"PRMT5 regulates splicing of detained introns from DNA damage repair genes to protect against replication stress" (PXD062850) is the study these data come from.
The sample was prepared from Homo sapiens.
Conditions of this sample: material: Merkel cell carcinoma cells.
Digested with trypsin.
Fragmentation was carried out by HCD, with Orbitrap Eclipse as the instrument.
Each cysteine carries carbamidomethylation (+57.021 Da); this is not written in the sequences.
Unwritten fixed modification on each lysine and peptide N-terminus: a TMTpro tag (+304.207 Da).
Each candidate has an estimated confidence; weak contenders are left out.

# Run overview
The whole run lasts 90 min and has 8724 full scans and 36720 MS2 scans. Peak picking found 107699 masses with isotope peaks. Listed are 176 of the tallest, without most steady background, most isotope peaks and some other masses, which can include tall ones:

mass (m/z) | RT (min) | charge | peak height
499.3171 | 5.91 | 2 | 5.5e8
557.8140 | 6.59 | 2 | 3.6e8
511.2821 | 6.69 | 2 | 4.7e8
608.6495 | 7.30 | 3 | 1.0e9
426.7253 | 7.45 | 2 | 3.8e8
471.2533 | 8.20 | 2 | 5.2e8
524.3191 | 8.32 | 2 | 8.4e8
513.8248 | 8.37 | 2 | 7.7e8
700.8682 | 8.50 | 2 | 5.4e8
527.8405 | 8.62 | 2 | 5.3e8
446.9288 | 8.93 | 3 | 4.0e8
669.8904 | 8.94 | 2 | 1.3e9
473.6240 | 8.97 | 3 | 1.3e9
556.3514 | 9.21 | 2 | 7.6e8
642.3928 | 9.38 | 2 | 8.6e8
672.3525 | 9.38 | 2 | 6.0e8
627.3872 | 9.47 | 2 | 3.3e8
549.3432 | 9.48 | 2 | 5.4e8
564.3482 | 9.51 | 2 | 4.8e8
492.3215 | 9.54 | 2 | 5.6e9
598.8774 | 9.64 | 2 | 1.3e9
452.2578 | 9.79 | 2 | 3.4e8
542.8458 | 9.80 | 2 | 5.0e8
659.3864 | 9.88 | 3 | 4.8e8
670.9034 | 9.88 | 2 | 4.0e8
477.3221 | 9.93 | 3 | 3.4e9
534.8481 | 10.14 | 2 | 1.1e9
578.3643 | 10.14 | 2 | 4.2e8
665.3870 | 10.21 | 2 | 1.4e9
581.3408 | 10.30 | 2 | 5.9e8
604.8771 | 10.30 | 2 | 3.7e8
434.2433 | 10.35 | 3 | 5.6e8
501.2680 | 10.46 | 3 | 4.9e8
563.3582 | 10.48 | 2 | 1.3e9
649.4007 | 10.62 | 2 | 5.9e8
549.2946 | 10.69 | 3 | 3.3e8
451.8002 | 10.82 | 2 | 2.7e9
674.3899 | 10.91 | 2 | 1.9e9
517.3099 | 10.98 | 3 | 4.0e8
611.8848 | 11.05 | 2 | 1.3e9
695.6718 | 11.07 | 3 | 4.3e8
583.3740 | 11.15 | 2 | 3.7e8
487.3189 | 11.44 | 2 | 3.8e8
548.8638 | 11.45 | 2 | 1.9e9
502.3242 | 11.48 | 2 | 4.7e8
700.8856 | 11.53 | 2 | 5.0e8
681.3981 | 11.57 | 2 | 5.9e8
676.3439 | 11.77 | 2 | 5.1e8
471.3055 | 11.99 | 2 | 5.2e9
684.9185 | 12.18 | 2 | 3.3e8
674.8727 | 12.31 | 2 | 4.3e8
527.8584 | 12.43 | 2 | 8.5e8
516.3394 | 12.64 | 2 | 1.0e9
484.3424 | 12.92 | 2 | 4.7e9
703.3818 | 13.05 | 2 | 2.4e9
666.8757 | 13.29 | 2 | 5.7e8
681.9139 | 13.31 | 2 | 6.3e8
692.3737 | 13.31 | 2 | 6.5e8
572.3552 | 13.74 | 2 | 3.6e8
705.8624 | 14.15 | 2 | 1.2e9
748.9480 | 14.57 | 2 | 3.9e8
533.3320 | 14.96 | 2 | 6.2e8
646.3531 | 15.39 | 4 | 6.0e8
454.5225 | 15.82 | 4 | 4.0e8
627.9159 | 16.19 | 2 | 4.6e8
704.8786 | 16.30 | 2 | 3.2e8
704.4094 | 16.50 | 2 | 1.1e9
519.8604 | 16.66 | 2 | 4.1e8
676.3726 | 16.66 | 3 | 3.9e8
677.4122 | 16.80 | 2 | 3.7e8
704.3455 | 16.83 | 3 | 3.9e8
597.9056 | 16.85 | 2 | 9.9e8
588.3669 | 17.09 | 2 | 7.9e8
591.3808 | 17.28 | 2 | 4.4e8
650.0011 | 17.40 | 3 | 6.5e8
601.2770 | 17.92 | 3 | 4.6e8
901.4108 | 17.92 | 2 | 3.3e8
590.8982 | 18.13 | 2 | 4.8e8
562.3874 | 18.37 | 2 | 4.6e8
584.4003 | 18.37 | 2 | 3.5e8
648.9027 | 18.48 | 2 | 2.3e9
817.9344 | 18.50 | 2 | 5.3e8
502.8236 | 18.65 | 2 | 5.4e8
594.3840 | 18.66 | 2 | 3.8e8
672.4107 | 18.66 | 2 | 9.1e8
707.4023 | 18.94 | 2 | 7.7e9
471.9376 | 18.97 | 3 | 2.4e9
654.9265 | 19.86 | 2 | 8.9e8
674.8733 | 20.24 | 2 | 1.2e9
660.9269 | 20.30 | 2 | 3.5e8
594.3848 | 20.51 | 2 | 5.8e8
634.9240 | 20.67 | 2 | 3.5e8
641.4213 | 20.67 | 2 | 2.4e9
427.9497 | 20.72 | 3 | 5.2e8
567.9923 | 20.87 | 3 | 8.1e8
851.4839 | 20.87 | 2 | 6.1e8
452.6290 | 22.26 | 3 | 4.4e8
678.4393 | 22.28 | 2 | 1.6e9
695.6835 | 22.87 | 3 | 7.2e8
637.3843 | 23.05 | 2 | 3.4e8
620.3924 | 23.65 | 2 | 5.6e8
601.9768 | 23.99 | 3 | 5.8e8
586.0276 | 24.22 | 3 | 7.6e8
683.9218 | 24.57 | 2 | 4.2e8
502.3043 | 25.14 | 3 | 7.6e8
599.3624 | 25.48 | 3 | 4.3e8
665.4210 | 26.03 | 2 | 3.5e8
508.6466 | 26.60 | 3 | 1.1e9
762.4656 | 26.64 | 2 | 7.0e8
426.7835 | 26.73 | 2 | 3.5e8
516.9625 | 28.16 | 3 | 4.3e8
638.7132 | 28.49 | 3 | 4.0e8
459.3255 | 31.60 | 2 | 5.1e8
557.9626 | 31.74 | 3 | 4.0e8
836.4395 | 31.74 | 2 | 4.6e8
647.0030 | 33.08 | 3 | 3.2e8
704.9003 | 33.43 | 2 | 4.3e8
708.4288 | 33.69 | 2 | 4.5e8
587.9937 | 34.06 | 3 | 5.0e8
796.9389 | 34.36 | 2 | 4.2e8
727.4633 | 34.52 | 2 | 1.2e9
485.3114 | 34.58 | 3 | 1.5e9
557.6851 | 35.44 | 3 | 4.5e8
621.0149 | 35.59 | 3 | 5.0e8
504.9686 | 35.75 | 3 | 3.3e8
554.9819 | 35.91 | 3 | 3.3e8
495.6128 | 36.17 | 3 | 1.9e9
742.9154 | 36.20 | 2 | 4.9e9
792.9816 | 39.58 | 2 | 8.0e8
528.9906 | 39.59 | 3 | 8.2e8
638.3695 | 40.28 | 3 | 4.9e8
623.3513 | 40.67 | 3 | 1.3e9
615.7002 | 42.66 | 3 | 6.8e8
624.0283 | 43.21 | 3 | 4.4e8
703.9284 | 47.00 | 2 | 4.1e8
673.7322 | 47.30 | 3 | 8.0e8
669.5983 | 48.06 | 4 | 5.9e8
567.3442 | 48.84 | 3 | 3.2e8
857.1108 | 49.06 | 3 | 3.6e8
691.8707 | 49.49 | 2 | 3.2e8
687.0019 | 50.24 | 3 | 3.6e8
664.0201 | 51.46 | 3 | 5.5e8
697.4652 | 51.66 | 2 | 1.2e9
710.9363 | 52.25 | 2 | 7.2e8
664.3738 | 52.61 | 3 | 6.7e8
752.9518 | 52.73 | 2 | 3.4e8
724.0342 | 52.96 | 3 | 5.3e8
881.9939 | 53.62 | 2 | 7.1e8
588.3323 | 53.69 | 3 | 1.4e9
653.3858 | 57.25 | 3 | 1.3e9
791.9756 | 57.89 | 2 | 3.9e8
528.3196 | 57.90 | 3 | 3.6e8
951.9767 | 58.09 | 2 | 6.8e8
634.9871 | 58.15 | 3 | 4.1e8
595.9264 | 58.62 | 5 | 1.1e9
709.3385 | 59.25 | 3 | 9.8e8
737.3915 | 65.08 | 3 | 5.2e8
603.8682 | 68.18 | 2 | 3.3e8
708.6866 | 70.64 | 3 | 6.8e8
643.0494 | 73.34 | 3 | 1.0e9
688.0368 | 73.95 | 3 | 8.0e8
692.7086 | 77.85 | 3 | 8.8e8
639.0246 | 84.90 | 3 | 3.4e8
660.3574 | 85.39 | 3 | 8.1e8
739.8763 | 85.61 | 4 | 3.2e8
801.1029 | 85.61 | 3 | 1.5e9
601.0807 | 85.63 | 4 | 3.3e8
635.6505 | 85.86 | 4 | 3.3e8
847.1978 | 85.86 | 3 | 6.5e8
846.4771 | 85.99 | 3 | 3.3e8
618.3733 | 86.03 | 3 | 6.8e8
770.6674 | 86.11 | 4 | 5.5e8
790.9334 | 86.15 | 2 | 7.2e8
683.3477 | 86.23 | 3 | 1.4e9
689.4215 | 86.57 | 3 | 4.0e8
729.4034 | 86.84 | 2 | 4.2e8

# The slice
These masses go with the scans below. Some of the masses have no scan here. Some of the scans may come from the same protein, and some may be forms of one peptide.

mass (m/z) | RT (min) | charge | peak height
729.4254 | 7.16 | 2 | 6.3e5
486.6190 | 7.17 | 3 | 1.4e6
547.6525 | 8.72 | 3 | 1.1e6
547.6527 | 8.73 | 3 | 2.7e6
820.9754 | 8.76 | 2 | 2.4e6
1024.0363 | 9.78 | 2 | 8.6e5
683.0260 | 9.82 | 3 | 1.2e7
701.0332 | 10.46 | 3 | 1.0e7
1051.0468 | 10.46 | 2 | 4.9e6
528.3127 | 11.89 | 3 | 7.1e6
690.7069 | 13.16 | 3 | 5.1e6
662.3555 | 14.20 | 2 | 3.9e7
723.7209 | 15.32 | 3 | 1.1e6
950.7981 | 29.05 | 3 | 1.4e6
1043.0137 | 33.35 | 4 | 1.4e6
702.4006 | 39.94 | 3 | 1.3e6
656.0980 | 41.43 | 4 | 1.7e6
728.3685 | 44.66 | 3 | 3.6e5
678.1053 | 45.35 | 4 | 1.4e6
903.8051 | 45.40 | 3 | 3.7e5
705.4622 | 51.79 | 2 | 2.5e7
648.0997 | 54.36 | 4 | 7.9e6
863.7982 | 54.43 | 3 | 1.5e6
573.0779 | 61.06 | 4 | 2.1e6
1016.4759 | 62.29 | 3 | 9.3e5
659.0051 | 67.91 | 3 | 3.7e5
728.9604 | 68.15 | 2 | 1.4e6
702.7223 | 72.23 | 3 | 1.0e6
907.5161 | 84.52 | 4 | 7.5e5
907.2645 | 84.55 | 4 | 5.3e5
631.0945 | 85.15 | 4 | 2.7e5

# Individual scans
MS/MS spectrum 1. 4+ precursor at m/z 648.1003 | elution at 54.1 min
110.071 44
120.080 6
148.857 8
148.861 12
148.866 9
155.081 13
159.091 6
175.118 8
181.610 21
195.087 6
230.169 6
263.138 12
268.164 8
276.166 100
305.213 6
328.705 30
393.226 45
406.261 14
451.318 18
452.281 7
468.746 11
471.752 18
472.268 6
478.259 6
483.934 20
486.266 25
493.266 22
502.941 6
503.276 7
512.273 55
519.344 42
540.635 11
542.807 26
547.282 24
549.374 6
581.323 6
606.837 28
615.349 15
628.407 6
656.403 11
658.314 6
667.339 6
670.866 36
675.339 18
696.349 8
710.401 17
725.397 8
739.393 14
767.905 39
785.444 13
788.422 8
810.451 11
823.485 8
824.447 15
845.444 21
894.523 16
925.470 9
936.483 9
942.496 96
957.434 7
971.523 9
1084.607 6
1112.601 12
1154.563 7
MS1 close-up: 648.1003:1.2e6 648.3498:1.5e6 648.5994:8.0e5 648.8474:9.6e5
Matched peaks:
- y1 +R, 175.118
- y2 +T, 276.166
- y5 +GVD, 547.282
- y6 +Q, 675.339
- y7 +L, 788.422
- y8 +G, 845.444
- y9 +P, 942.496
- y9^2, 471.752
- y11 +GI, 1112.601
- b1 +T, 406.261
- b2 +L, 519.344
- b3 +H, 656.403
- b3^2, 328.705
- b4 +E, 785.444
- b4^2, 393.226
- b5 +W, 971.523
- b5^2, 486.266
- b6 +L, 1084.607
- b6^2, 542.807
- b7^2 +Q, 606.837
- b8^2 +Q, 670.866
- b9^2 +H, 739.393
- b9^3, 493.266
- b10^2 +G, 767.905
- b10^3, 512.273
- b11^2 +I, 824.447
- y6-NH3, 658.314
- y9-NH3, 925.470
- a3, 628.407
- PG internal, 155.081
- HG internal, 195.087
- GIP internal, 268.164
- immonium H, 110.071
- immonium W, 159.091
- whole tag, 305.213
Assignment: TLHEWLQQHGIPGLQGVDTR 99%
Protein: Multifunctional protein CAD (CAD, P27708)

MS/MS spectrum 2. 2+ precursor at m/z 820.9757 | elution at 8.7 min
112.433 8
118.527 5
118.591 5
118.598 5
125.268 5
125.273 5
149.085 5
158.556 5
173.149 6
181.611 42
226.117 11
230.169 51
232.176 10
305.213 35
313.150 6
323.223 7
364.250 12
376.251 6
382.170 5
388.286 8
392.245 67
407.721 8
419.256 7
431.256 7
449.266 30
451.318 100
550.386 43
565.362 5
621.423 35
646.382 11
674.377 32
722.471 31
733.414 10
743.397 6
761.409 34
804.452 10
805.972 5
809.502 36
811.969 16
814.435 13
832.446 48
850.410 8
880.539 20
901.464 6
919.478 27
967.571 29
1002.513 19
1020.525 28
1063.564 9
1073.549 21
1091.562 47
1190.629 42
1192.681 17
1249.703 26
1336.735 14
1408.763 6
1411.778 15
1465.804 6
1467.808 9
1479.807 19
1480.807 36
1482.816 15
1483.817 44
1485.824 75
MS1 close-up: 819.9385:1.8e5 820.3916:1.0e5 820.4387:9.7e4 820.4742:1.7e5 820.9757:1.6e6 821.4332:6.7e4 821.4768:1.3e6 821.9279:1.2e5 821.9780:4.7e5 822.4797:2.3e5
Matched peaks:
- y1 +K, 451.318
- y2 +V, 550.386
- y3 +A, 621.423
- y4 +T, 722.471
- y5 +S, 809.502
- y6 +A, 880.539
- y7 +S, 967.571
- y9 +PQ, 1192.681
- y10 +G, 1249.703
- b1 +S, 392.245
- b2 +G, 449.266
- b4 +PQ, 674.377
- b5 +S, 761.409
- b6 +A, 832.446
- b7 +S, 919.478
- b8 +T, 1020.525
- b9 +A, 1091.562
- b10 +V, 1190.629
- b2-H2O, 431.256
- b5-H2O, 743.397
- b6-H2O, 814.435
- b7-H2O, 901.464
- b8-H2O, 1002.513
- b9-H2O, 1073.549
- a1, 364.250
- a4, 646.382
- a5, 733.414
- a6, 804.452
- a9, 1063.564
- precursor-H2O^2, 811.969
- PQ internal, 226.117
- PQS internal, 313.150
- whole tag, 305.213
Assignment: SGPQSASTAVK 99%
Protein: Death-inducer obliterator 1 (DIDO1, Q9BTC0)

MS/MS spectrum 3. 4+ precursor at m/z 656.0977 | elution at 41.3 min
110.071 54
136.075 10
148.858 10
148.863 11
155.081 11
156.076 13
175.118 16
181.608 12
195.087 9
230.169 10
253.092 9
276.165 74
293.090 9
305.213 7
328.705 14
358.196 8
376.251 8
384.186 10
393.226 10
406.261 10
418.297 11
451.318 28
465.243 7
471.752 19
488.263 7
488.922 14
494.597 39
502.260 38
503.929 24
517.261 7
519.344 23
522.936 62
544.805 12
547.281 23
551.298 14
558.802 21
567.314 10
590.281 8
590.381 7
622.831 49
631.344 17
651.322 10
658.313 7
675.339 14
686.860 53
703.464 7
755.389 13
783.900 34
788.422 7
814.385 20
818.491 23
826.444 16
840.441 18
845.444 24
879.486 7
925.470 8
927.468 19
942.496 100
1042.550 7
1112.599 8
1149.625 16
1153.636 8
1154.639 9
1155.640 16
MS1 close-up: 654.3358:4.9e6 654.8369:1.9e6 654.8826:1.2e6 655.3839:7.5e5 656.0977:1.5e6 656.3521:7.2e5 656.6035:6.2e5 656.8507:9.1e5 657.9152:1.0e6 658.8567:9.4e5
Compared with scan 1, the neutral mass is about 31.99 Da heavier. Shared peaks include scan 1's y2, y5, y6, y7, y8, y9, y9^2 and y11. Shifted by that mass, divided by the ion's charge: that scan's b5^2 to 502.260, b6^2 to 558.802, b7^2 to 622.831, b8^2 to 686.860, b9^2 to 755.389.
Matched peaks:
- y1 +R, 175.118
- y2 +T, 276.165
- y5 +GVD, 547.281
- y6 +Q, 675.339
- y7 +L, 788.422
- y8 +G, 845.444
- y9 +P, 942.496
- y9^2, 471.752
- y11 +GI, 1112.599
- b1 +T, 406.261
- b2 +L, 519.344
- b3^2 +H, 328.705
- b4^2 +E, 393.226
- b5^2 +W[Dioxidation], 502.260
- b6^2 +L, 558.802
- b7^2 +Q, 622.831
- b8^2 +Q, 686.860
- b9^2 +H, 755.389
- b9^3, 503.929
- b10^2 +G, 783.900
- b10^3, 522.936
- b11^2 +I, 840.441
- y6-NH3, 658.313
- y9-NH3, 925.470
- PG internal, 155.081
- HG internal, 195.087
- immonium H, 110.071
- whole tag, 305.213
Assignment: TLHEW[Dioxidation]LQQHGIPGLQGVDTR 90%
Protein: Multifunctional protein CAD (CAD, P27708)

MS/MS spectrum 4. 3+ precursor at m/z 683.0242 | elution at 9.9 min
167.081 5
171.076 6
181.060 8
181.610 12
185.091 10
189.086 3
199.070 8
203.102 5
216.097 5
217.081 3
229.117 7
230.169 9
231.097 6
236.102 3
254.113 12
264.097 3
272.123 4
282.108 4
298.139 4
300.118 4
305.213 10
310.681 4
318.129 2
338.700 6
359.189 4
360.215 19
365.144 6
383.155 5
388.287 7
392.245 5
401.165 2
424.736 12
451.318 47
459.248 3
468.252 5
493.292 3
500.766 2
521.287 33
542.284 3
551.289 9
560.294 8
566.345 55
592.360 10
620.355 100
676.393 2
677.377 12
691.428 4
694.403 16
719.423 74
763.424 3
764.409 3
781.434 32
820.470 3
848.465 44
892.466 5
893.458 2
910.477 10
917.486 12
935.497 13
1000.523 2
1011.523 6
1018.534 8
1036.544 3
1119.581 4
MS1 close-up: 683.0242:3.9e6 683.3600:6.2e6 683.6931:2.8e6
Matched peaks:
- y1 +K, 451.318
- y2 +D, 566.345
- y3 +Q, 694.403
- y4 +S, 781.434
- y5 +E, 910.477
- y6 +T, 1011.523
- b1 +S, 392.245
- b2 +E, 521.287
- b3 +V, 620.355
- b4 +V, 719.423
- b5 +E, 848.465
- b6 +S, 935.497
- b7 +T, 1036.544
- y3-H2O, 676.393
- y3-NH3, 677.377
- y3-H2O^2, 338.700
- y4-H2O, 763.424
- y4-NH3, 764.409
- y5-H2O, 892.466
- y5-NH3, 893.458
- b6-H2O, 917.486
- b7-H2O, 1018.534
- b8-H2O, 1119.581
- a2, 493.292
- a3, 592.360
- a4, 691.428
- a5, 820.470
- ST-H2O internal, 171.076
- TT-H2O internal, 185.091
- ST internal, 189.086
- ES-H2O internal, 199.070
- TT internal, 203.102
- SQ internal, 216.097
- ES internal, 217.081
- EV internal, 229.117
- TE internal, 231.097
- EST-H2O internal, 300.118
- EST internal, 318.129
- whole tag, 305.213
Assignment: SEVVESTTESQDK 99%
Protein: Telomere-associated protein RIF1 (RIF1, Q5UIP0)

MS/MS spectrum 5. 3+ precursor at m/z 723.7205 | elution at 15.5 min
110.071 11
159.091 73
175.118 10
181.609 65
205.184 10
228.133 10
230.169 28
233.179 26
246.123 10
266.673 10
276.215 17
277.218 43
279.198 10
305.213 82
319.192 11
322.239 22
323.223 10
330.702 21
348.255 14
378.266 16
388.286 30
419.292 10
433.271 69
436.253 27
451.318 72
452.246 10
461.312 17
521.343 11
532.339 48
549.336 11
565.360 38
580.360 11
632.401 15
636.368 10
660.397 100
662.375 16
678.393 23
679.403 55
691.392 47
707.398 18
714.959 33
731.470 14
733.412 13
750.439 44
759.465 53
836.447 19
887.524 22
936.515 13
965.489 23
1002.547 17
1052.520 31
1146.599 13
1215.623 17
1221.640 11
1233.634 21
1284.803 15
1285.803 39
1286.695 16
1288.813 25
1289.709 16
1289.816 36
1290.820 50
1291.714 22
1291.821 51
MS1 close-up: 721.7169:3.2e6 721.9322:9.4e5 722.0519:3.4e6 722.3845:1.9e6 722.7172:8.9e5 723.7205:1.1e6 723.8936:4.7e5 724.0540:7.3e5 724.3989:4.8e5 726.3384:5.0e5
Matched peaks:
- y1 +K, 451.318
- y2 +N, 565.360
- y3 +N, 679.403
- y4 +A, 750.439
- y5 +W, 936.515
- b1 +Q, 433.271
- b2 +V, 532.339
- b3 +Q, 660.397
- b4 +V, 759.465
- b5 +Q, 887.524
- b6 +D, 1002.547
- b8 +SG, 1146.599
- b9 +S, 1233.634
- y3-NH3, 662.375
- y4-NH3, 733.412
- b9-H2O, 1215.623
- a3, 632.401
- a4, 731.470
- immonium W, 159.091
- whole tag, 305.213
Assignment: QVQVQDSGSWANNK 99%
Protein: S phase cyclin A-associated protein in the endoplasmic reticulum (SCAPER, Q9BY12)

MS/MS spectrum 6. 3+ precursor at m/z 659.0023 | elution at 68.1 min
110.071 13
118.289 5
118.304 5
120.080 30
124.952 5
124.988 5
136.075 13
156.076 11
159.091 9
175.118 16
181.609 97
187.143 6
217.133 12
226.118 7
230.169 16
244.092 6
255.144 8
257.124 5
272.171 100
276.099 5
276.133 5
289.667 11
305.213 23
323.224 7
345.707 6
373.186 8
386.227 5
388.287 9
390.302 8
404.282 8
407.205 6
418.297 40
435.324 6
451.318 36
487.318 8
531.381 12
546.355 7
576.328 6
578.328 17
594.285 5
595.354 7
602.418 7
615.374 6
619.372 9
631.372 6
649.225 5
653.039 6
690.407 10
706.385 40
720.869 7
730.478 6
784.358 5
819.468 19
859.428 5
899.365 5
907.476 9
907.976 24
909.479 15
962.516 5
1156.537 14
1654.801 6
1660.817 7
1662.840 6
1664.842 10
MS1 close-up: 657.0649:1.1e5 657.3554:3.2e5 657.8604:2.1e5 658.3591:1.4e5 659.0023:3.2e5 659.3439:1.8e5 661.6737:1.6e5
Matched peaks:
- y1 +R, 175.118
- y2 +P, 272.171
- y6, 784.358
- y9 +PFQ, 1156.537
- b1 +L, 418.297
- b2 +C, 578.328
- b3 +Q, 706.385
- b4 +L, 819.468
- y2-NH3, 255.144
- a1, 390.302
- PFQ internal, 373.186
- immonium F, 120.080
- immonium Y, 136.075
- whole tag, 305.213
Assignment: LCQLPFQYFSDPR 98%
Protein: S phase cyclin A-associated protein in the endoplasmic reticulum (SCAPER, Q9BY12)

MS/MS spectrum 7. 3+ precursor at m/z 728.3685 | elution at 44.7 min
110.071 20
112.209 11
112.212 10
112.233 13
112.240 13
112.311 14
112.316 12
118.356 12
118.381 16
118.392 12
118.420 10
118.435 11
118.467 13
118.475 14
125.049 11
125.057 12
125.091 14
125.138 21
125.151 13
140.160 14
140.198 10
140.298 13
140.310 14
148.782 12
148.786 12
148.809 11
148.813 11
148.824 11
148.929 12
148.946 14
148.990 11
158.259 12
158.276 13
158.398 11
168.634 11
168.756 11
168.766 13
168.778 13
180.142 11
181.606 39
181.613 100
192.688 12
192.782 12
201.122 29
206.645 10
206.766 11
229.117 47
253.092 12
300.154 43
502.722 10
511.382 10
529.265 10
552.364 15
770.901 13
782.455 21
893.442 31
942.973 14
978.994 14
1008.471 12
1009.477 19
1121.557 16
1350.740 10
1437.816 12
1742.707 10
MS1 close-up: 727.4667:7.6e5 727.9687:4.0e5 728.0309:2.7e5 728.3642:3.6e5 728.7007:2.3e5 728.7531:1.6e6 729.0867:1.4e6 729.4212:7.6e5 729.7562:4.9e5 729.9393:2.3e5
Matched peaks: no assignments
Assignment: no confident match

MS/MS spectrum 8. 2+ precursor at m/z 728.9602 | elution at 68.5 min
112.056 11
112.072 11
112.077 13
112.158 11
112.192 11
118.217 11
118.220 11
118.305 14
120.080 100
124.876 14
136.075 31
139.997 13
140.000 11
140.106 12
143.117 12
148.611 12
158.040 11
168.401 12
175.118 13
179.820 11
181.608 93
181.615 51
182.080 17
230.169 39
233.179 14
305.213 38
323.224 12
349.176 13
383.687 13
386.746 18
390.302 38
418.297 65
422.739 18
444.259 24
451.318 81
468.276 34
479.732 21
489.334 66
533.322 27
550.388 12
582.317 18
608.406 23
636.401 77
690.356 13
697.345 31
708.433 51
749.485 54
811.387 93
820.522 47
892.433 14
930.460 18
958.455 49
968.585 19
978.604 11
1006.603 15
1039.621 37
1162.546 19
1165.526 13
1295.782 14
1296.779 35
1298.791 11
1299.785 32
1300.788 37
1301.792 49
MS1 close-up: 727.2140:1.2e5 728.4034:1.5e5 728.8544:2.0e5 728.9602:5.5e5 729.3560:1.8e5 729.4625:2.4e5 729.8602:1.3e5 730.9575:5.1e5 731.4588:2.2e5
Matched peaks:
- y1 +K, 451.318
- y3 +AW, 708.433
- y5 +FI, 968.585
- y6 +A, 1039.621
- b1 +I, 418.297
- b2 +A, 489.334
- b3 +F, 636.401
- b4 +I, 749.485
- b5 +A, 820.522
- b6 +W, 1006.603
- a1, 390.302
- a3, 608.406
- a6, 978.604
- immonium F, 120.080
- whole tag, 305.213
Assignment: IAFIAWK 99%
Protein: Telomere-associated protein RIF1 (RIF1, Q5UIP0)

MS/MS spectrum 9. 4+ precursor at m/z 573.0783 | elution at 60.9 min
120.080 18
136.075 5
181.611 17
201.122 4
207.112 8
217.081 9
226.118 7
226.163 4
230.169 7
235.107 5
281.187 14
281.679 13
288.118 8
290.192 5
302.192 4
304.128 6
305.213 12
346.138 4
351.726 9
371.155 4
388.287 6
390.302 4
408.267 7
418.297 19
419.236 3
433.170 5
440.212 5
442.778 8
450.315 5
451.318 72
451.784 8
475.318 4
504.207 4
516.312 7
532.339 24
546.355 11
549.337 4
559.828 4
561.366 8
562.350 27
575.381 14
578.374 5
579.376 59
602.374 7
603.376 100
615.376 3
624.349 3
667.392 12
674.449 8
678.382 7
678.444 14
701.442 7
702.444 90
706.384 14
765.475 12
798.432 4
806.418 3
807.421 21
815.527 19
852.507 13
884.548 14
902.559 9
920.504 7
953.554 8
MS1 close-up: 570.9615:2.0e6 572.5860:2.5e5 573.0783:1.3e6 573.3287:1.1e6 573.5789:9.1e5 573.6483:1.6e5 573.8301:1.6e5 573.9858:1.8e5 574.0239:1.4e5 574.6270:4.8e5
Matched peaks:
- y1 +K, 451.318
- y1^2, 226.163
- y2 +Q, 579.376
- y2^2, 290.192
- y3 +V, 678.444
- y4 +S, 765.475
- y5 +S, 852.507
- y6 +T, 953.554
- b1 +L, 418.297
- b2 +G, 475.318
- b3 +G, 532.339
- b4 +A, 603.376
- b5 +V, 702.444
- b6 +L, 815.527
- b7 +S, 902.559
- y2-H2O, 561.366
- y2-NH3, 562.350
- y2-NH3^2, 281.679
- b7-H2O, 884.548
- a1, 390.302
- a4, 575.381
- a5, 674.449
- LS internal, 201.122
- SF-CO internal, 207.112
- SE internal, 217.081
- SF internal, 235.107
- SEA internal, 288.118
- immonium F, 120.080
- whole tag, 305.213
Assignment: LGGAVLSFSEATSSVQK 99%
Protein: Multifunctional protein CAD (CAD, P27708)

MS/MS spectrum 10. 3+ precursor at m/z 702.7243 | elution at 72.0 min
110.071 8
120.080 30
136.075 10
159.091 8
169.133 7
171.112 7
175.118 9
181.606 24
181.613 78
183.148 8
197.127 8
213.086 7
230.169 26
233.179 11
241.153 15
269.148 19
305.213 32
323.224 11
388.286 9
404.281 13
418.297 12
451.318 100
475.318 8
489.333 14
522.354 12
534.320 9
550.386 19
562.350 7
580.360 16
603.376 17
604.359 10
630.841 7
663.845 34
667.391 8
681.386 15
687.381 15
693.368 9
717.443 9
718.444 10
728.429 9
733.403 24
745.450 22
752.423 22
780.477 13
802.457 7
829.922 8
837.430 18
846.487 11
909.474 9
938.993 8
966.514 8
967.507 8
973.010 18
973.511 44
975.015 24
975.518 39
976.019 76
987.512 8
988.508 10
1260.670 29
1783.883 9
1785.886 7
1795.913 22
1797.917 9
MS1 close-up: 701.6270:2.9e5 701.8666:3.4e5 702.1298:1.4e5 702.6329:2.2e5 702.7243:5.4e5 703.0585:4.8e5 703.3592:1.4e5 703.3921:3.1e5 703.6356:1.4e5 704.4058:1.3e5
Matched peaks:
- y1 +K, 451.318
- y2 +E, 580.360
- y3 +S, 667.391
- y4 +I, 780.477
- y8, 1260.670
- y8^2, 630.841
- y9^2 +I, 687.381
- b2 +GL, 475.318
- b3 +E, 604.359
- b4 +E, 733.403
- b5 +I, 846.487
- y2-H2O, 562.350
- immonium F, 120.080
- whole tag, 305.213
Assignment: GLEEIPVFDISEK + a sodium ion in place of a proton (+21.982 Da) (site open) 90%
Protein: Telomere-associated protein RIF1 (RIF1, Q5UIP0)

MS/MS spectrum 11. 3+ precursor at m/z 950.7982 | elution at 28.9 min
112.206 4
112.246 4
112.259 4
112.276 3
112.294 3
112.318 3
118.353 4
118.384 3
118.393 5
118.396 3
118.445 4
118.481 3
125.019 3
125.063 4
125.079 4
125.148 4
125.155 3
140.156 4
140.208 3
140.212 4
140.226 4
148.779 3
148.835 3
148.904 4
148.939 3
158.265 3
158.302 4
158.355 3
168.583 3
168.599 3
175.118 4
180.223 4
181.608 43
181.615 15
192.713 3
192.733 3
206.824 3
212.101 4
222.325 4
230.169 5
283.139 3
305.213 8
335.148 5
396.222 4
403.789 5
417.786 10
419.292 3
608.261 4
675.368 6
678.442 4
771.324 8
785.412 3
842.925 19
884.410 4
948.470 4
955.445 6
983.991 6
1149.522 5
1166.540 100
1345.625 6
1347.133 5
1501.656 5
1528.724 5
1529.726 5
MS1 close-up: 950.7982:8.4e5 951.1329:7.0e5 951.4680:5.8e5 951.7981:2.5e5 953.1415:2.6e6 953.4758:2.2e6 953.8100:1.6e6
Matched peaks:
- y1 +R, 175.118
- y2 +C, 335.148
- y4 +CI, 608.261
- y5 +Y, 771.324
- y6 +L, 884.410
- y7 +A, 955.445
- y9 +PN, 1166.540
- y12 +GYD, 1501.656
- b2^2 +PK, 417.786
- b6^2, 675.368
- b8^2 +GY, 785.412
- b9^2 +D, 842.925
- b11^2 +PN, 948.470
- b12^2 +A, 983.991
- y9-NH3, 1149.522
- PN internal, 212.101
- PNA internal, 283.139
- PNAL internal, 396.222
- whole tag, 305.213
Assignment: PKPECEGYDPNALYCICR 99%
Protein: Death-inducer obliterator 1 (DIDO1, Q9BTC0)

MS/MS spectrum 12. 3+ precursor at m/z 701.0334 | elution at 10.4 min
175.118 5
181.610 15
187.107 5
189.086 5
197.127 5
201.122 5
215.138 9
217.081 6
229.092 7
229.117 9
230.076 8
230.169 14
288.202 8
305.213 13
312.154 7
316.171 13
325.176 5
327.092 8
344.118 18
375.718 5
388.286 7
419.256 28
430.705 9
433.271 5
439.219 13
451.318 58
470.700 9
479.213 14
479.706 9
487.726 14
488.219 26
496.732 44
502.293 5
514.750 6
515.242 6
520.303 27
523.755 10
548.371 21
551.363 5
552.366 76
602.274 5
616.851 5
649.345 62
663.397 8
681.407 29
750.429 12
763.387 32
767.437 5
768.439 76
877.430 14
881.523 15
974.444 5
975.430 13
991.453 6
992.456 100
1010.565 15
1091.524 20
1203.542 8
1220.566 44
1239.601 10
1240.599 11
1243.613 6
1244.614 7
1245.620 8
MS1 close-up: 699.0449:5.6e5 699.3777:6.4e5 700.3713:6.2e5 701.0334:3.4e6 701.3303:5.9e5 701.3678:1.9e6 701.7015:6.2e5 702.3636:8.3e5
Matched peaks:
- y1 +K, 451.318
- y2 +T, 552.366
- y3 +E, 681.407
- y4 +S, 768.439
- y5 +I, 881.523
- y6 +E, 1010.565
- b1 +N, 419.256
- b2 +T, 520.303
- b3 +E, 649.345
- b4 +N, 763.387
- b5 +N, 877.430
- b6 +D, 992.456
- b7 +V, 1091.524
- b8 +E, 1220.566
- y3-H2O, 663.397
- y4-H2O, 750.429
- y4-H2O^2, 375.718
- b2-H2O, 502.293
- b6-H2O, 974.444
- b6-NH3, 975.430
- b8-NH3, 1203.542
- SE-CO internal, 189.086
- IS internal, 201.122
- SE internal, 217.081
- NN internal, 229.092
- VE internal, 229.117
- ND internal, 230.076
- NND internal, 344.118
- whole tag, 305.213
Assignment: NTENNDVEISETK 99%
Protein: Telomere-associated protein RIF1 (RIF1, Q5UIP0)

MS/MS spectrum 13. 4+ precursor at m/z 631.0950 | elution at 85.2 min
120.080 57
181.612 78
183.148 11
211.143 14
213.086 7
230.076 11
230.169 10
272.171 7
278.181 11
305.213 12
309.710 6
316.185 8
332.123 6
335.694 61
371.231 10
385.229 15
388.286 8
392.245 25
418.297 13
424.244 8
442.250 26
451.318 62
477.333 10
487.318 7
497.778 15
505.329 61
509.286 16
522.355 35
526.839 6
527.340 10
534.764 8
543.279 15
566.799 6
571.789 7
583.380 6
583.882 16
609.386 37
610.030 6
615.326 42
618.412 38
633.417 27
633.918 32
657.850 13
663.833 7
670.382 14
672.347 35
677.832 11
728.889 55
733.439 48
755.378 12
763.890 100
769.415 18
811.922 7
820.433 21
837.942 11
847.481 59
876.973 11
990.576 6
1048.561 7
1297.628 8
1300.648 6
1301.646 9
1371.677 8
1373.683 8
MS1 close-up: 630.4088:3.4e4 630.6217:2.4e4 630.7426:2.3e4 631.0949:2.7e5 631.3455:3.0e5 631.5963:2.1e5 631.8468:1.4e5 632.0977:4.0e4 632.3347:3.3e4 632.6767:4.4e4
Matched peaks:
- y1 +K, 451.318
- y2 +A, 522.355
- y3 +S, 609.386
- y4 +C, 769.415
- y7^2 +D[Cation:Na]IL, 566.799
- y8^2 +P, 615.326
- y9^2 +N, 672.347
- y10^2 +L, 728.889
- y12^2 +FA, 837.942
- b1 +S, 392.245
- b2 +L, 505.329
- b3 +I, 618.412
- b4 +D, 733.439
- b5 +N, 847.481
- y9-NH3^2, 663.833
- b2-H2O, 487.318
- b7-NH3, 1048.561
- a2, 477.333
- DN internal, 230.076
- immonium F, 120.080
- whole tag, 305.213
Assignment: SLIDNFALNPDILCSAK plus a sodium ion in place of a proton (+21.982 Da), site not determined 90%
Protein: Telomere-associated protein RIF1 (RIF1, Q5UIP0)

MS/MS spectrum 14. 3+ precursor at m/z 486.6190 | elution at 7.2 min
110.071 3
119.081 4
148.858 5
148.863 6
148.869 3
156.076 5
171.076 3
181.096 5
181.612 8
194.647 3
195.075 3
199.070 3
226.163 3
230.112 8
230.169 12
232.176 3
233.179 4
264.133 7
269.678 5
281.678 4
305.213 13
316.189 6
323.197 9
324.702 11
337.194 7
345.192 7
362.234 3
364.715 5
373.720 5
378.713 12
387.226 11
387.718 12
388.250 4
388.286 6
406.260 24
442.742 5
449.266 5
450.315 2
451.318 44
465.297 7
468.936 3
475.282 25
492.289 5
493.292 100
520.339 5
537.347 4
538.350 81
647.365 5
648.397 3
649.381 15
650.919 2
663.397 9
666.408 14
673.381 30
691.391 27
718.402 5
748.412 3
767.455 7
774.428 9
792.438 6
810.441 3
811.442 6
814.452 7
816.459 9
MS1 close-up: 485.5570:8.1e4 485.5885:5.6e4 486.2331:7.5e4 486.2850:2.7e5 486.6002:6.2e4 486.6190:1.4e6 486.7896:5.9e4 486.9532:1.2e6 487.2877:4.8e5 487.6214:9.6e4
Matched peaks:
- y1 +K, 451.318
- y1^2, 226.163
- y2 +S, 538.350
- y2^2, 269.678
- y3 +Q, 666.408
- y4 +T, 767.455
- b1 +T, 406.260
- b2 +S, 493.292
- b4 +PT, 691.391
- b5 +T, 792.438
- y2-H2O, 520.339
- y3-H2O, 648.397
- y3-NH3, 649.381
- y3-H2O^2, 324.702
- b2-H2O, 475.282
- b4-H2O, 673.381
- b5-H2O, 774.428
- a2, 465.297
- a4, 663.397
- TQ internal, 230.112
- whole tag, 305.213
Assignment: TSPTTQSK 99%
Protein: Telomere-associated protein RIF1 (RIF1, Q5UIP0)

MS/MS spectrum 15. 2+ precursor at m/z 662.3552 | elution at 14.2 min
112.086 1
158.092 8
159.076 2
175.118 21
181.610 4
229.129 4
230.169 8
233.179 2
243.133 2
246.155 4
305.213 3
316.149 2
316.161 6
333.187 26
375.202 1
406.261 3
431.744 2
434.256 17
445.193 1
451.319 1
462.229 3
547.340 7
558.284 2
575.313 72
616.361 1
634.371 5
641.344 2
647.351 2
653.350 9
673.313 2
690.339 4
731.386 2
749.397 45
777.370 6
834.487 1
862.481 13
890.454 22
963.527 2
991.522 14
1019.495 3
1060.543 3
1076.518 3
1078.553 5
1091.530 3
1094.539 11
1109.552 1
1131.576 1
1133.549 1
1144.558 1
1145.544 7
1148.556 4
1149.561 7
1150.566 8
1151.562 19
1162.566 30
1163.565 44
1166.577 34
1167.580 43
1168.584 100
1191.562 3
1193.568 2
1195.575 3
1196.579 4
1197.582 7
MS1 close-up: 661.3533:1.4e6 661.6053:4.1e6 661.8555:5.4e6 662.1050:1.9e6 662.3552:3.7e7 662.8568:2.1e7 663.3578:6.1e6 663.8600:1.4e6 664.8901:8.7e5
Matched peaks:
- y1 +R, 175.118
- y2 +A, 246.155
- y3 +S, 333.187
- y4 +E, 462.229
- y5 +L, 575.313
- y6 +D, 690.339
- y7 +S, 777.370
- y8 +L, 890.454
- b1 +E, 434.256
- b2 +L, 547.340
- b3 +S, 634.371
- b4 +D, 749.397
- b5 +L, 862.481
- b6 +E, 991.522
- b7 +S, 1078.553
- y1-NH3, 158.092
- y2-NH3, 229.129
- y3-NH3, 316.161
- y5-NH3, 558.284
- y6-NH3, 673.313
- b3-H2O, 616.361
- b4-H2O, 731.386
- b7-H2O, 1060.543
- b8-H2O, 1131.576
- a1, 406.261
- a5, 834.487
- a6, 963.527
- precursor-H2O^2, 653.350
- SA internal, 159.076
- LE internal, 243.133
- LSD internal, 316.149
- SDLE internal, 445.193
- immonium R-NH3, 112.086
- whole tag, 305.213
Assignment: ELSDLESAR 99%
Protein: Multifunctional protein CAD (CAD, P27708)

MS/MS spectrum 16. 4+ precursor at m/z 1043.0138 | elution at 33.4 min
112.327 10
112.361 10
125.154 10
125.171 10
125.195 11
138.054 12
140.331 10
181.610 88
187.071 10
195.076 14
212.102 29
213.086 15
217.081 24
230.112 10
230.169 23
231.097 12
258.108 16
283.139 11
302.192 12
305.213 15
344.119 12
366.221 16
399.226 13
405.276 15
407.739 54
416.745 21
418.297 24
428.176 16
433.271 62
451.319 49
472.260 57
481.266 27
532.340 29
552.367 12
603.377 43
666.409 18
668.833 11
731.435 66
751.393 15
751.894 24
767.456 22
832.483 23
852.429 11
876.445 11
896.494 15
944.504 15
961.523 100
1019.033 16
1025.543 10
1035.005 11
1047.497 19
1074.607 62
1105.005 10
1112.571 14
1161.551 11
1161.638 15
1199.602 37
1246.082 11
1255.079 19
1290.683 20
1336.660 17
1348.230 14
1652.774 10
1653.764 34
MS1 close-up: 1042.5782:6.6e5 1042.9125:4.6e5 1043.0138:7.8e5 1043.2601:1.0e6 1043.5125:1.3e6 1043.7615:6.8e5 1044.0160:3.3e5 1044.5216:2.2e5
Matched peaks:
- y1 +K, 451.319
- y2 +T, 552.367
- y3 +N, 666.409
- y4 +T, 767.456
- y5 +E, 896.494
- y6 +E, 1025.543
- y7 +S, 1112.571
- y8 +S, 1199.602
- y9 +H, 1336.660
- y9^2, 668.833
- y17^2, 1047.497
- y18^2 +D, 1105.005
- y19^2 +L, 1161.551
- b1 +L, 418.297
- b2 +N, 532.340
- b3 +A, 603.377
- b4 +Q, 731.435
- b5 +T, 832.483
- b6 +E, 961.523
- b7 +I, 1074.607
- b8 +S, 1161.638
- b9 +E, 1290.683
- b6-NH3, 944.504
- GE internal, 187.071
- QT-H2O internal, 212.102
- TE-H2O internal, 213.086
- SE internal, 217.081
- QT internal, 230.112
- TE internal, 231.097
- EQ internal, 258.108
- DGGN internal, 344.119
- whole tag, 305.213
Assignment: LNAQTEISEQTAAGELDGGNDVSDLHSSEETNTK 99%
Protein: Telomere-associated protein RIF1 (RIF1, Q5UIP0)

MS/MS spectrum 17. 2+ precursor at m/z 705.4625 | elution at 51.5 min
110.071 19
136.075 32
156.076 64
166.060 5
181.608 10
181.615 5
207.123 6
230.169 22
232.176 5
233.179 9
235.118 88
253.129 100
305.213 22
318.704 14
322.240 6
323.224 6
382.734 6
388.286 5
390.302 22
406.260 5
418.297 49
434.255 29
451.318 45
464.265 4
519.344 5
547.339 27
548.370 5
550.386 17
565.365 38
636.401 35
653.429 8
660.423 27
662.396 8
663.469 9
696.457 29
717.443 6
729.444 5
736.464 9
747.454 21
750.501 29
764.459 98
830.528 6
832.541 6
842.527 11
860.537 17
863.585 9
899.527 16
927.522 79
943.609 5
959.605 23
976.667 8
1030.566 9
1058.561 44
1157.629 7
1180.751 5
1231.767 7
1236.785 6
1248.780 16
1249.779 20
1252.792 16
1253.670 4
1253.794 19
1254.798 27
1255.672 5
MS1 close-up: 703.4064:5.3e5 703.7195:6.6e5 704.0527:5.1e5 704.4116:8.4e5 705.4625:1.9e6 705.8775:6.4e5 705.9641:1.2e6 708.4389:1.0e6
Matched peaks:
- y1 +K, 451.318
- y2 +V, 550.386
- y3 +L, 663.469
- y4 +S, 750.501
- y5 +I, 863.585
- y6 +L, 976.667
- b1 +E, 434.255
- b2 +L, 547.339
- b3 +I, 660.423
- b4 +S, 747.454
- b5 +L, 860.537
- b6 +V, 959.605
- b4-H2O, 729.444
- b5-H2O, 842.527
- a1, 406.260
- a2, 519.344
- a5, 832.541
- precursor-H2O^2, 696.457
- whole tag, 305.213
Assignment: ELISLVK 99%
Protein: Telomere-associated protein RIF1 (RIF1, Q5UIP0)

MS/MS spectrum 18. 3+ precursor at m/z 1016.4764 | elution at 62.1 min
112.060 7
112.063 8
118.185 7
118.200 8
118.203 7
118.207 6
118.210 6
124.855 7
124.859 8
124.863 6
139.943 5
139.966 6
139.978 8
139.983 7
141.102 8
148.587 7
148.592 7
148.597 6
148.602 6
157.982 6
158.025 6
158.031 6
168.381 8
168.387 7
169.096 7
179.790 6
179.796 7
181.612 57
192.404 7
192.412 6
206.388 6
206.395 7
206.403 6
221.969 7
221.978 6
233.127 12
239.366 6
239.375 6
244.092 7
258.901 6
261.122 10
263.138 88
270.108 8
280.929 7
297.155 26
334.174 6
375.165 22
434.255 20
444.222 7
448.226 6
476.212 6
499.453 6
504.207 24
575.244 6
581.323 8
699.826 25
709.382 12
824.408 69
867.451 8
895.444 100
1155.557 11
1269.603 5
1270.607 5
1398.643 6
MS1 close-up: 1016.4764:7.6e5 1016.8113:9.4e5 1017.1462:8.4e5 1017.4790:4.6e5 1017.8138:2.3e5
Matched peaks:
- y2 +PF, 263.138
- y3 +A, 334.174
- b1 +E, 434.255
- b2 +F, 581.323
- b3 +Q, 709.382
- b4 +D, 824.408
- b5 +A, 895.444
- b7 +PY, 1155.557
- b8 +N, 1269.603
- b9 +E, 1398.643
- y4-H2O, 444.222
- a5, 867.451
- PAQ internal, 297.155
- PYN internal, 375.165
- AQFE internal, 476.212
- PYNE internal, 504.207
- b8 isotope, 1270.607
Assignment: EFQDAPYNEVTGAPAQFEGTEQAPF 90%
Protein: Death-inducer obliterator 1 (DIDO1, Q9BTC0)

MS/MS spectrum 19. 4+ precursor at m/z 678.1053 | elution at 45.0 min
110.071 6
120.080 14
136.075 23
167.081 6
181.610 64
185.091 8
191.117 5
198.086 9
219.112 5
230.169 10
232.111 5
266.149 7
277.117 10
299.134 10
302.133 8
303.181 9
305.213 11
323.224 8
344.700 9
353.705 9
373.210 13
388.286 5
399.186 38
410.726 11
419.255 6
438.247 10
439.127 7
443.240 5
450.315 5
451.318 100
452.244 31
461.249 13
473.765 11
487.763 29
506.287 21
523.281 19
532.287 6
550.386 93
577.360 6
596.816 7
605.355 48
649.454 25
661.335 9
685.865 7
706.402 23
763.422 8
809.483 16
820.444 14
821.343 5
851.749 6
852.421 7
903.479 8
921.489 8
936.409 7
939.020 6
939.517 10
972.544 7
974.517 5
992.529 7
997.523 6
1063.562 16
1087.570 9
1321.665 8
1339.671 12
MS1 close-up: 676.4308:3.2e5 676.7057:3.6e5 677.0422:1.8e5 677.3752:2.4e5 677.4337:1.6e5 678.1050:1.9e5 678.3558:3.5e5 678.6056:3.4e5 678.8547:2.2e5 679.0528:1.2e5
Matched peaks:
- y1 +K, 451.318
- y2 +V, 550.386
- y3 +V, 649.454
- y4 +C, 809.483
- y5 +Y, 972.544
- y6 +D, 1087.570
- y9^2 +PSV, 685.865
- b1 +N, 419.255
- b2 +S, 506.287
- b3 +V, 605.355
- b4 +T, 706.402
- b5 +G, 763.422
- b6 +G, 820.444
- b7 +T, 921.489
- b8 +A, 992.529
- b9 +A, 1063.562
- b11 +FE, 1339.671
- b7-H2O, 903.479
- b8-H2O, 974.517
- b11-H2O, 1321.665
- a3, 577.360
- PS-H2O internal, 167.081
- PS internal, 185.091
- AF-CO internal, 191.117
- AF internal, 219.112
- FE internal, 277.117
- SVD internal, 302.133
- PSVD internal, 399.186
- DYC internal, 439.127
- immonium F, 120.080
- immonium Y, 136.075
- whole tag, 305.213
Assignment: NSVTGGTAAFEPSVDYCVVK 99%
Protein: Multifunctional protein CAD (CAD, P27708)

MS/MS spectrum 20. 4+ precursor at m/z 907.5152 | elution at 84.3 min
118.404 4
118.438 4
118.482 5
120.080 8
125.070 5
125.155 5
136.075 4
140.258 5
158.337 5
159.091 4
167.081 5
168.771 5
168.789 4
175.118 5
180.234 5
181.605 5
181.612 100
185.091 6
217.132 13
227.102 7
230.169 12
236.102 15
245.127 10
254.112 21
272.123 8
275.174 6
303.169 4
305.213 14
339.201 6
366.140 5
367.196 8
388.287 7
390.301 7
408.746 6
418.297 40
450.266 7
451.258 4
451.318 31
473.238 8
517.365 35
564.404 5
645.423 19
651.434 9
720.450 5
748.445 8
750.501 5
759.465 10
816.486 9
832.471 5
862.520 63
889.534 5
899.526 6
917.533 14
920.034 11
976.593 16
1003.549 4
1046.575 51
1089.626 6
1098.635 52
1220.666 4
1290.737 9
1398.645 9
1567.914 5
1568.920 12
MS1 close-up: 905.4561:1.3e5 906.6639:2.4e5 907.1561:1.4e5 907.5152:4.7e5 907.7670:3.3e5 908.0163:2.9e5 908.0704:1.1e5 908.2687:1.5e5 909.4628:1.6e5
Matched peaks:
- y1 +K, 451.318
- y2 +I, 564.404
- y3 +S, 651.434
- y4 +V, 750.501
- y6 +PE, 976.593
- y13^2, 862.520
- y14^2 +D, 920.034
- y17^2 +PFL, 1098.635
- y21^2, 1290.737
- b1 +L, 418.297
- b2 +V, 517.365
- b3 +Q, 645.423
- b4 +N, 759.465
- b5 +G, 816.486
- b6 +T, 917.533
- b7 +E, 1046.575
- y17-H2O^2, 1089.626
- b6-H2O, 899.526
- a1, 390.301
- a6, 889.534
- PS-H2O internal, 167.081
- PS internal, 185.091
- PF-CO internal, 217.132
- EP internal, 227.102
- PF internal, 245.127
- PSS-H2O internal, 254.112
- PSS internal, 272.123
- PFLD internal, 473.238
- immonium F, 120.080
- whole tag, 305.213
Assignment: LVQNGTEPSSLPFLDPNARPLVPEVSIK picked at isotope +1 99%
Protein: Multifunctional protein CAD (CAD, P27708)

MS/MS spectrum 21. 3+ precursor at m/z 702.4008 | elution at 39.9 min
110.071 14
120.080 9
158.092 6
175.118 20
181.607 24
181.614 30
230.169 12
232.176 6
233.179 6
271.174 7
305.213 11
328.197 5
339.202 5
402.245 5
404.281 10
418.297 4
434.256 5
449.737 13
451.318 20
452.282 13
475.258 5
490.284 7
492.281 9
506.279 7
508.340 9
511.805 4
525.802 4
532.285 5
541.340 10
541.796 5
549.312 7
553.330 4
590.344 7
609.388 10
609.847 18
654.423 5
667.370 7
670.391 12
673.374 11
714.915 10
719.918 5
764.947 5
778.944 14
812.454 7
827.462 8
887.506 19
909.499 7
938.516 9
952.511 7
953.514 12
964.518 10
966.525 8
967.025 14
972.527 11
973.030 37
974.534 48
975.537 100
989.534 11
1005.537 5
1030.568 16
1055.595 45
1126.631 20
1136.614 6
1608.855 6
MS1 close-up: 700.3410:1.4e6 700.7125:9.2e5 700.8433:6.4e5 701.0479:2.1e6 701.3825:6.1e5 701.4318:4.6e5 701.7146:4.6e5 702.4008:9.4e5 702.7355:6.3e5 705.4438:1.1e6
Matched peaks:
- y1 +R, 175.118
- y4 +GGL, 402.245
- y5 +F, 549.312
- y8 +PLQ, 887.506
- y10 +PA, 1055.595
- y11 +A, 1126.631
- y13^2 +QR[Dimethyl], 719.918
- y15^2 +TN, 827.462
- b1 +F, 452.282
- b2 +T, 553.330
- b3 +N, 667.370
- b5^2 +QR[Dimethyl], 490.284
- b6^2 +A, 525.802
- b8^2 +PA, 609.847
- b10^2 +PL, 714.915
- b11^2 +Q, 778.944
- b14^2 +FGG, 909.499
- y1-NH3, 158.092
- y2-NH3, 271.174
- y3-NH3, 328.197
- y5-NH3, 532.285
- PLQ internal, 339.202
- immonium F, 120.080
- whole tag, 305.213
Assignment: FTNQR[Dimethyl]APAPLQFGGLR 90%
Protein: Death-inducer obliterator 1 (DIDO1, Q9BTC0)

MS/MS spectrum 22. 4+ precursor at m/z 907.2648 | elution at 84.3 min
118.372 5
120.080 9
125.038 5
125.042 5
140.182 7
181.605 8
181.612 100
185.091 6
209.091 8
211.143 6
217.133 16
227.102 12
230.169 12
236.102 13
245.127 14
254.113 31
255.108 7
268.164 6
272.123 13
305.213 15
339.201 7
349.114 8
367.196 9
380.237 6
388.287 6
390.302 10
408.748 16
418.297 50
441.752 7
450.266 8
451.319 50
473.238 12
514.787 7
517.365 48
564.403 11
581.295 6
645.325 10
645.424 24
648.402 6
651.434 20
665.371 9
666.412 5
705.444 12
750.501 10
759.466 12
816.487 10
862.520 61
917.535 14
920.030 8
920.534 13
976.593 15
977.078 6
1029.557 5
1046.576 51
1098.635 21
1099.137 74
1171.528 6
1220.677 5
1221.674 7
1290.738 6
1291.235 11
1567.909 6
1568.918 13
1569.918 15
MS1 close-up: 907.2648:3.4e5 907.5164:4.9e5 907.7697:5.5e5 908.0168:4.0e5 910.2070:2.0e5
Matched peaks:
- y1 +K, 451.319
- y2 +I, 564.403
- y3 +S, 651.434
- y4 +V, 750.501
- y6 +PE, 976.593
- y13^2, 862.520
- y14^2 +D, 920.030
- y17^2 +PFL, 1098.635
- y21^2, 1290.738
- b1 +L, 418.297
- b2 +V, 517.365
- b3 +Q, 645.424
- b4 +N, 759.466
- b5 +G, 816.487
- b6 +T, 917.535
- b7 +E, 1046.576
- b7-NH3, 1029.557
- a1, 390.302
- PS internal, 185.091
- EP-H2O internal, 209.091
- LP internal, 211.143
- PF-CO internal, 217.133
- EP internal, 227.102
- PF internal, 245.127
- PSS-H2O internal, 254.113
- PSS internal, 272.123
- PFLD internal, 473.238
- immonium F, 120.080
- whole tag, 305.213
- y14^2 isotope, 920.534
- y21^2 isotope, 1291.235
Assignment: LVQNGTEPSSLPFLDPNARPLVPEVSIK 99%
Protein: Multifunctional protein CAD (CAD, P27708)

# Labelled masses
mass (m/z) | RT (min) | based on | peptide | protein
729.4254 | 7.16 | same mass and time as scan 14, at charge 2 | TSPTTQSK | RIF1
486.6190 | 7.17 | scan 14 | TSPTTQSK | RIF1
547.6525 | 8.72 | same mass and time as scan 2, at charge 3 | SGPQSASTAVK | DIDO1
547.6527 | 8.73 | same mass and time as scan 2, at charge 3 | SGPQSASTAVK | DIDO1
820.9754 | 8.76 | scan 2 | SGPQSASTAVK | DIDO1
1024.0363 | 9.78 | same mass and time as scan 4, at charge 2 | SEVVESTTESQDK | RIF1
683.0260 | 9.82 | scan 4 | SEVVESTTESQDK | RIF1
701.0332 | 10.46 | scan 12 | NTENNDVEISETK | RIF1
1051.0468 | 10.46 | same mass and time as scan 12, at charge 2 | NTENNDVEISETK | RIF1
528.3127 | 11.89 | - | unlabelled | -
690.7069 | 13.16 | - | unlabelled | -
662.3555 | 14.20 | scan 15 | ELSDLESAR | CAD
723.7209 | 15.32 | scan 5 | QVQVQDSGSWANNK | SCAPER
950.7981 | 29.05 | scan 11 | PKPECEGYDPNALYCICR | DIDO1
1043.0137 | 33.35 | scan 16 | LNAQTEISEQTAAGELDGGNDVSDLHSSEETNTK | RIF1
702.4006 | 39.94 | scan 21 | FTNQR[Dimethyl]APAPLQFGGLR | DIDO1
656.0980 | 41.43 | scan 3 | TLHEW[Dioxidation]LQQHGIPGLQGVDTR | CAD
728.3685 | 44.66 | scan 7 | unlabelled | -
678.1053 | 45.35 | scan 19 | NSVTGGTAAFEPSVDYCVVK | CAD
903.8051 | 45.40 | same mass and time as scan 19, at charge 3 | NSVTGGTAAFEPSVDYCVVK | CAD
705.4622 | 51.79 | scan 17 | ELISLVK | RIF1
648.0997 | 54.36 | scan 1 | TLHEWLQQHGIPGLQGVDTR | CAD
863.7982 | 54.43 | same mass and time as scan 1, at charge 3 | TLHEWLQQHGIPGLQGVDTR | CAD
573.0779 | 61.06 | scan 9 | LGGAVLSFSEATSSVQK | CAD
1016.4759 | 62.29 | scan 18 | EFQDAPYNEVTGAPAQFEGTEQAPF | DIDO1
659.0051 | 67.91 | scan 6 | LCQLPFQYFSDPR | SCAPER
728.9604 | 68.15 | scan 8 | IAFIAWK | RIF1
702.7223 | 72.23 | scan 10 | GLEEIPVFDISEK with a sodium ion in place of a proton (+21.982 Da) (unlocalised) | RIF1
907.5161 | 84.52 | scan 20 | LVQNGTEPSSLPFLDPNARPLVPEVSIK picked at isotope +1 | CAD
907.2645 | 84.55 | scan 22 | LVQNGTEPSSLPFLDPNARPLVPEVSIK | CAD
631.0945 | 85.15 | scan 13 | SLIDNFALNPDILCSAK with a sodium ion in place of a proton (+21.982 Da) (unlocalised) | RIF1

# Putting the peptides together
- Scans 1, 3, 9, 15, 19, 20 and 22: 5 peptides of Multifunctional protein CAD (CAD, P27708). These scans cover residues 103-122, 138-165, 720-739, 1067-1075 and 1987-2003 of its 2225 residues.
- Scans 2, 11, 18 and 21: 4 peptides of Death-inducer obliterator 1 (DIDO1, Q9BTC0). These scans cover residues 123-133, 257-274, 1854-1878 and 1978-1993 of its 2240 residues.
- Scans 4, 8, 10, 12, 13, 14, 16 and 17: 8 peptides of Telomere-associated protein RIF1 (RIF1, Q5UIP0). These scans cover residues 292-315, 504-510, 1422-1434, 1751-1763, 1984-2017, 2242-2249 and 2370-2382 of its 2472 residues.
- Scans 5 and 6: 2 peptides of S phase cyclin A-associated protein in the endoplasmic reticulum (SCAPER, Q9BY12). These scans cover residues 915-928 and 1300-1312 of its 1400 residues.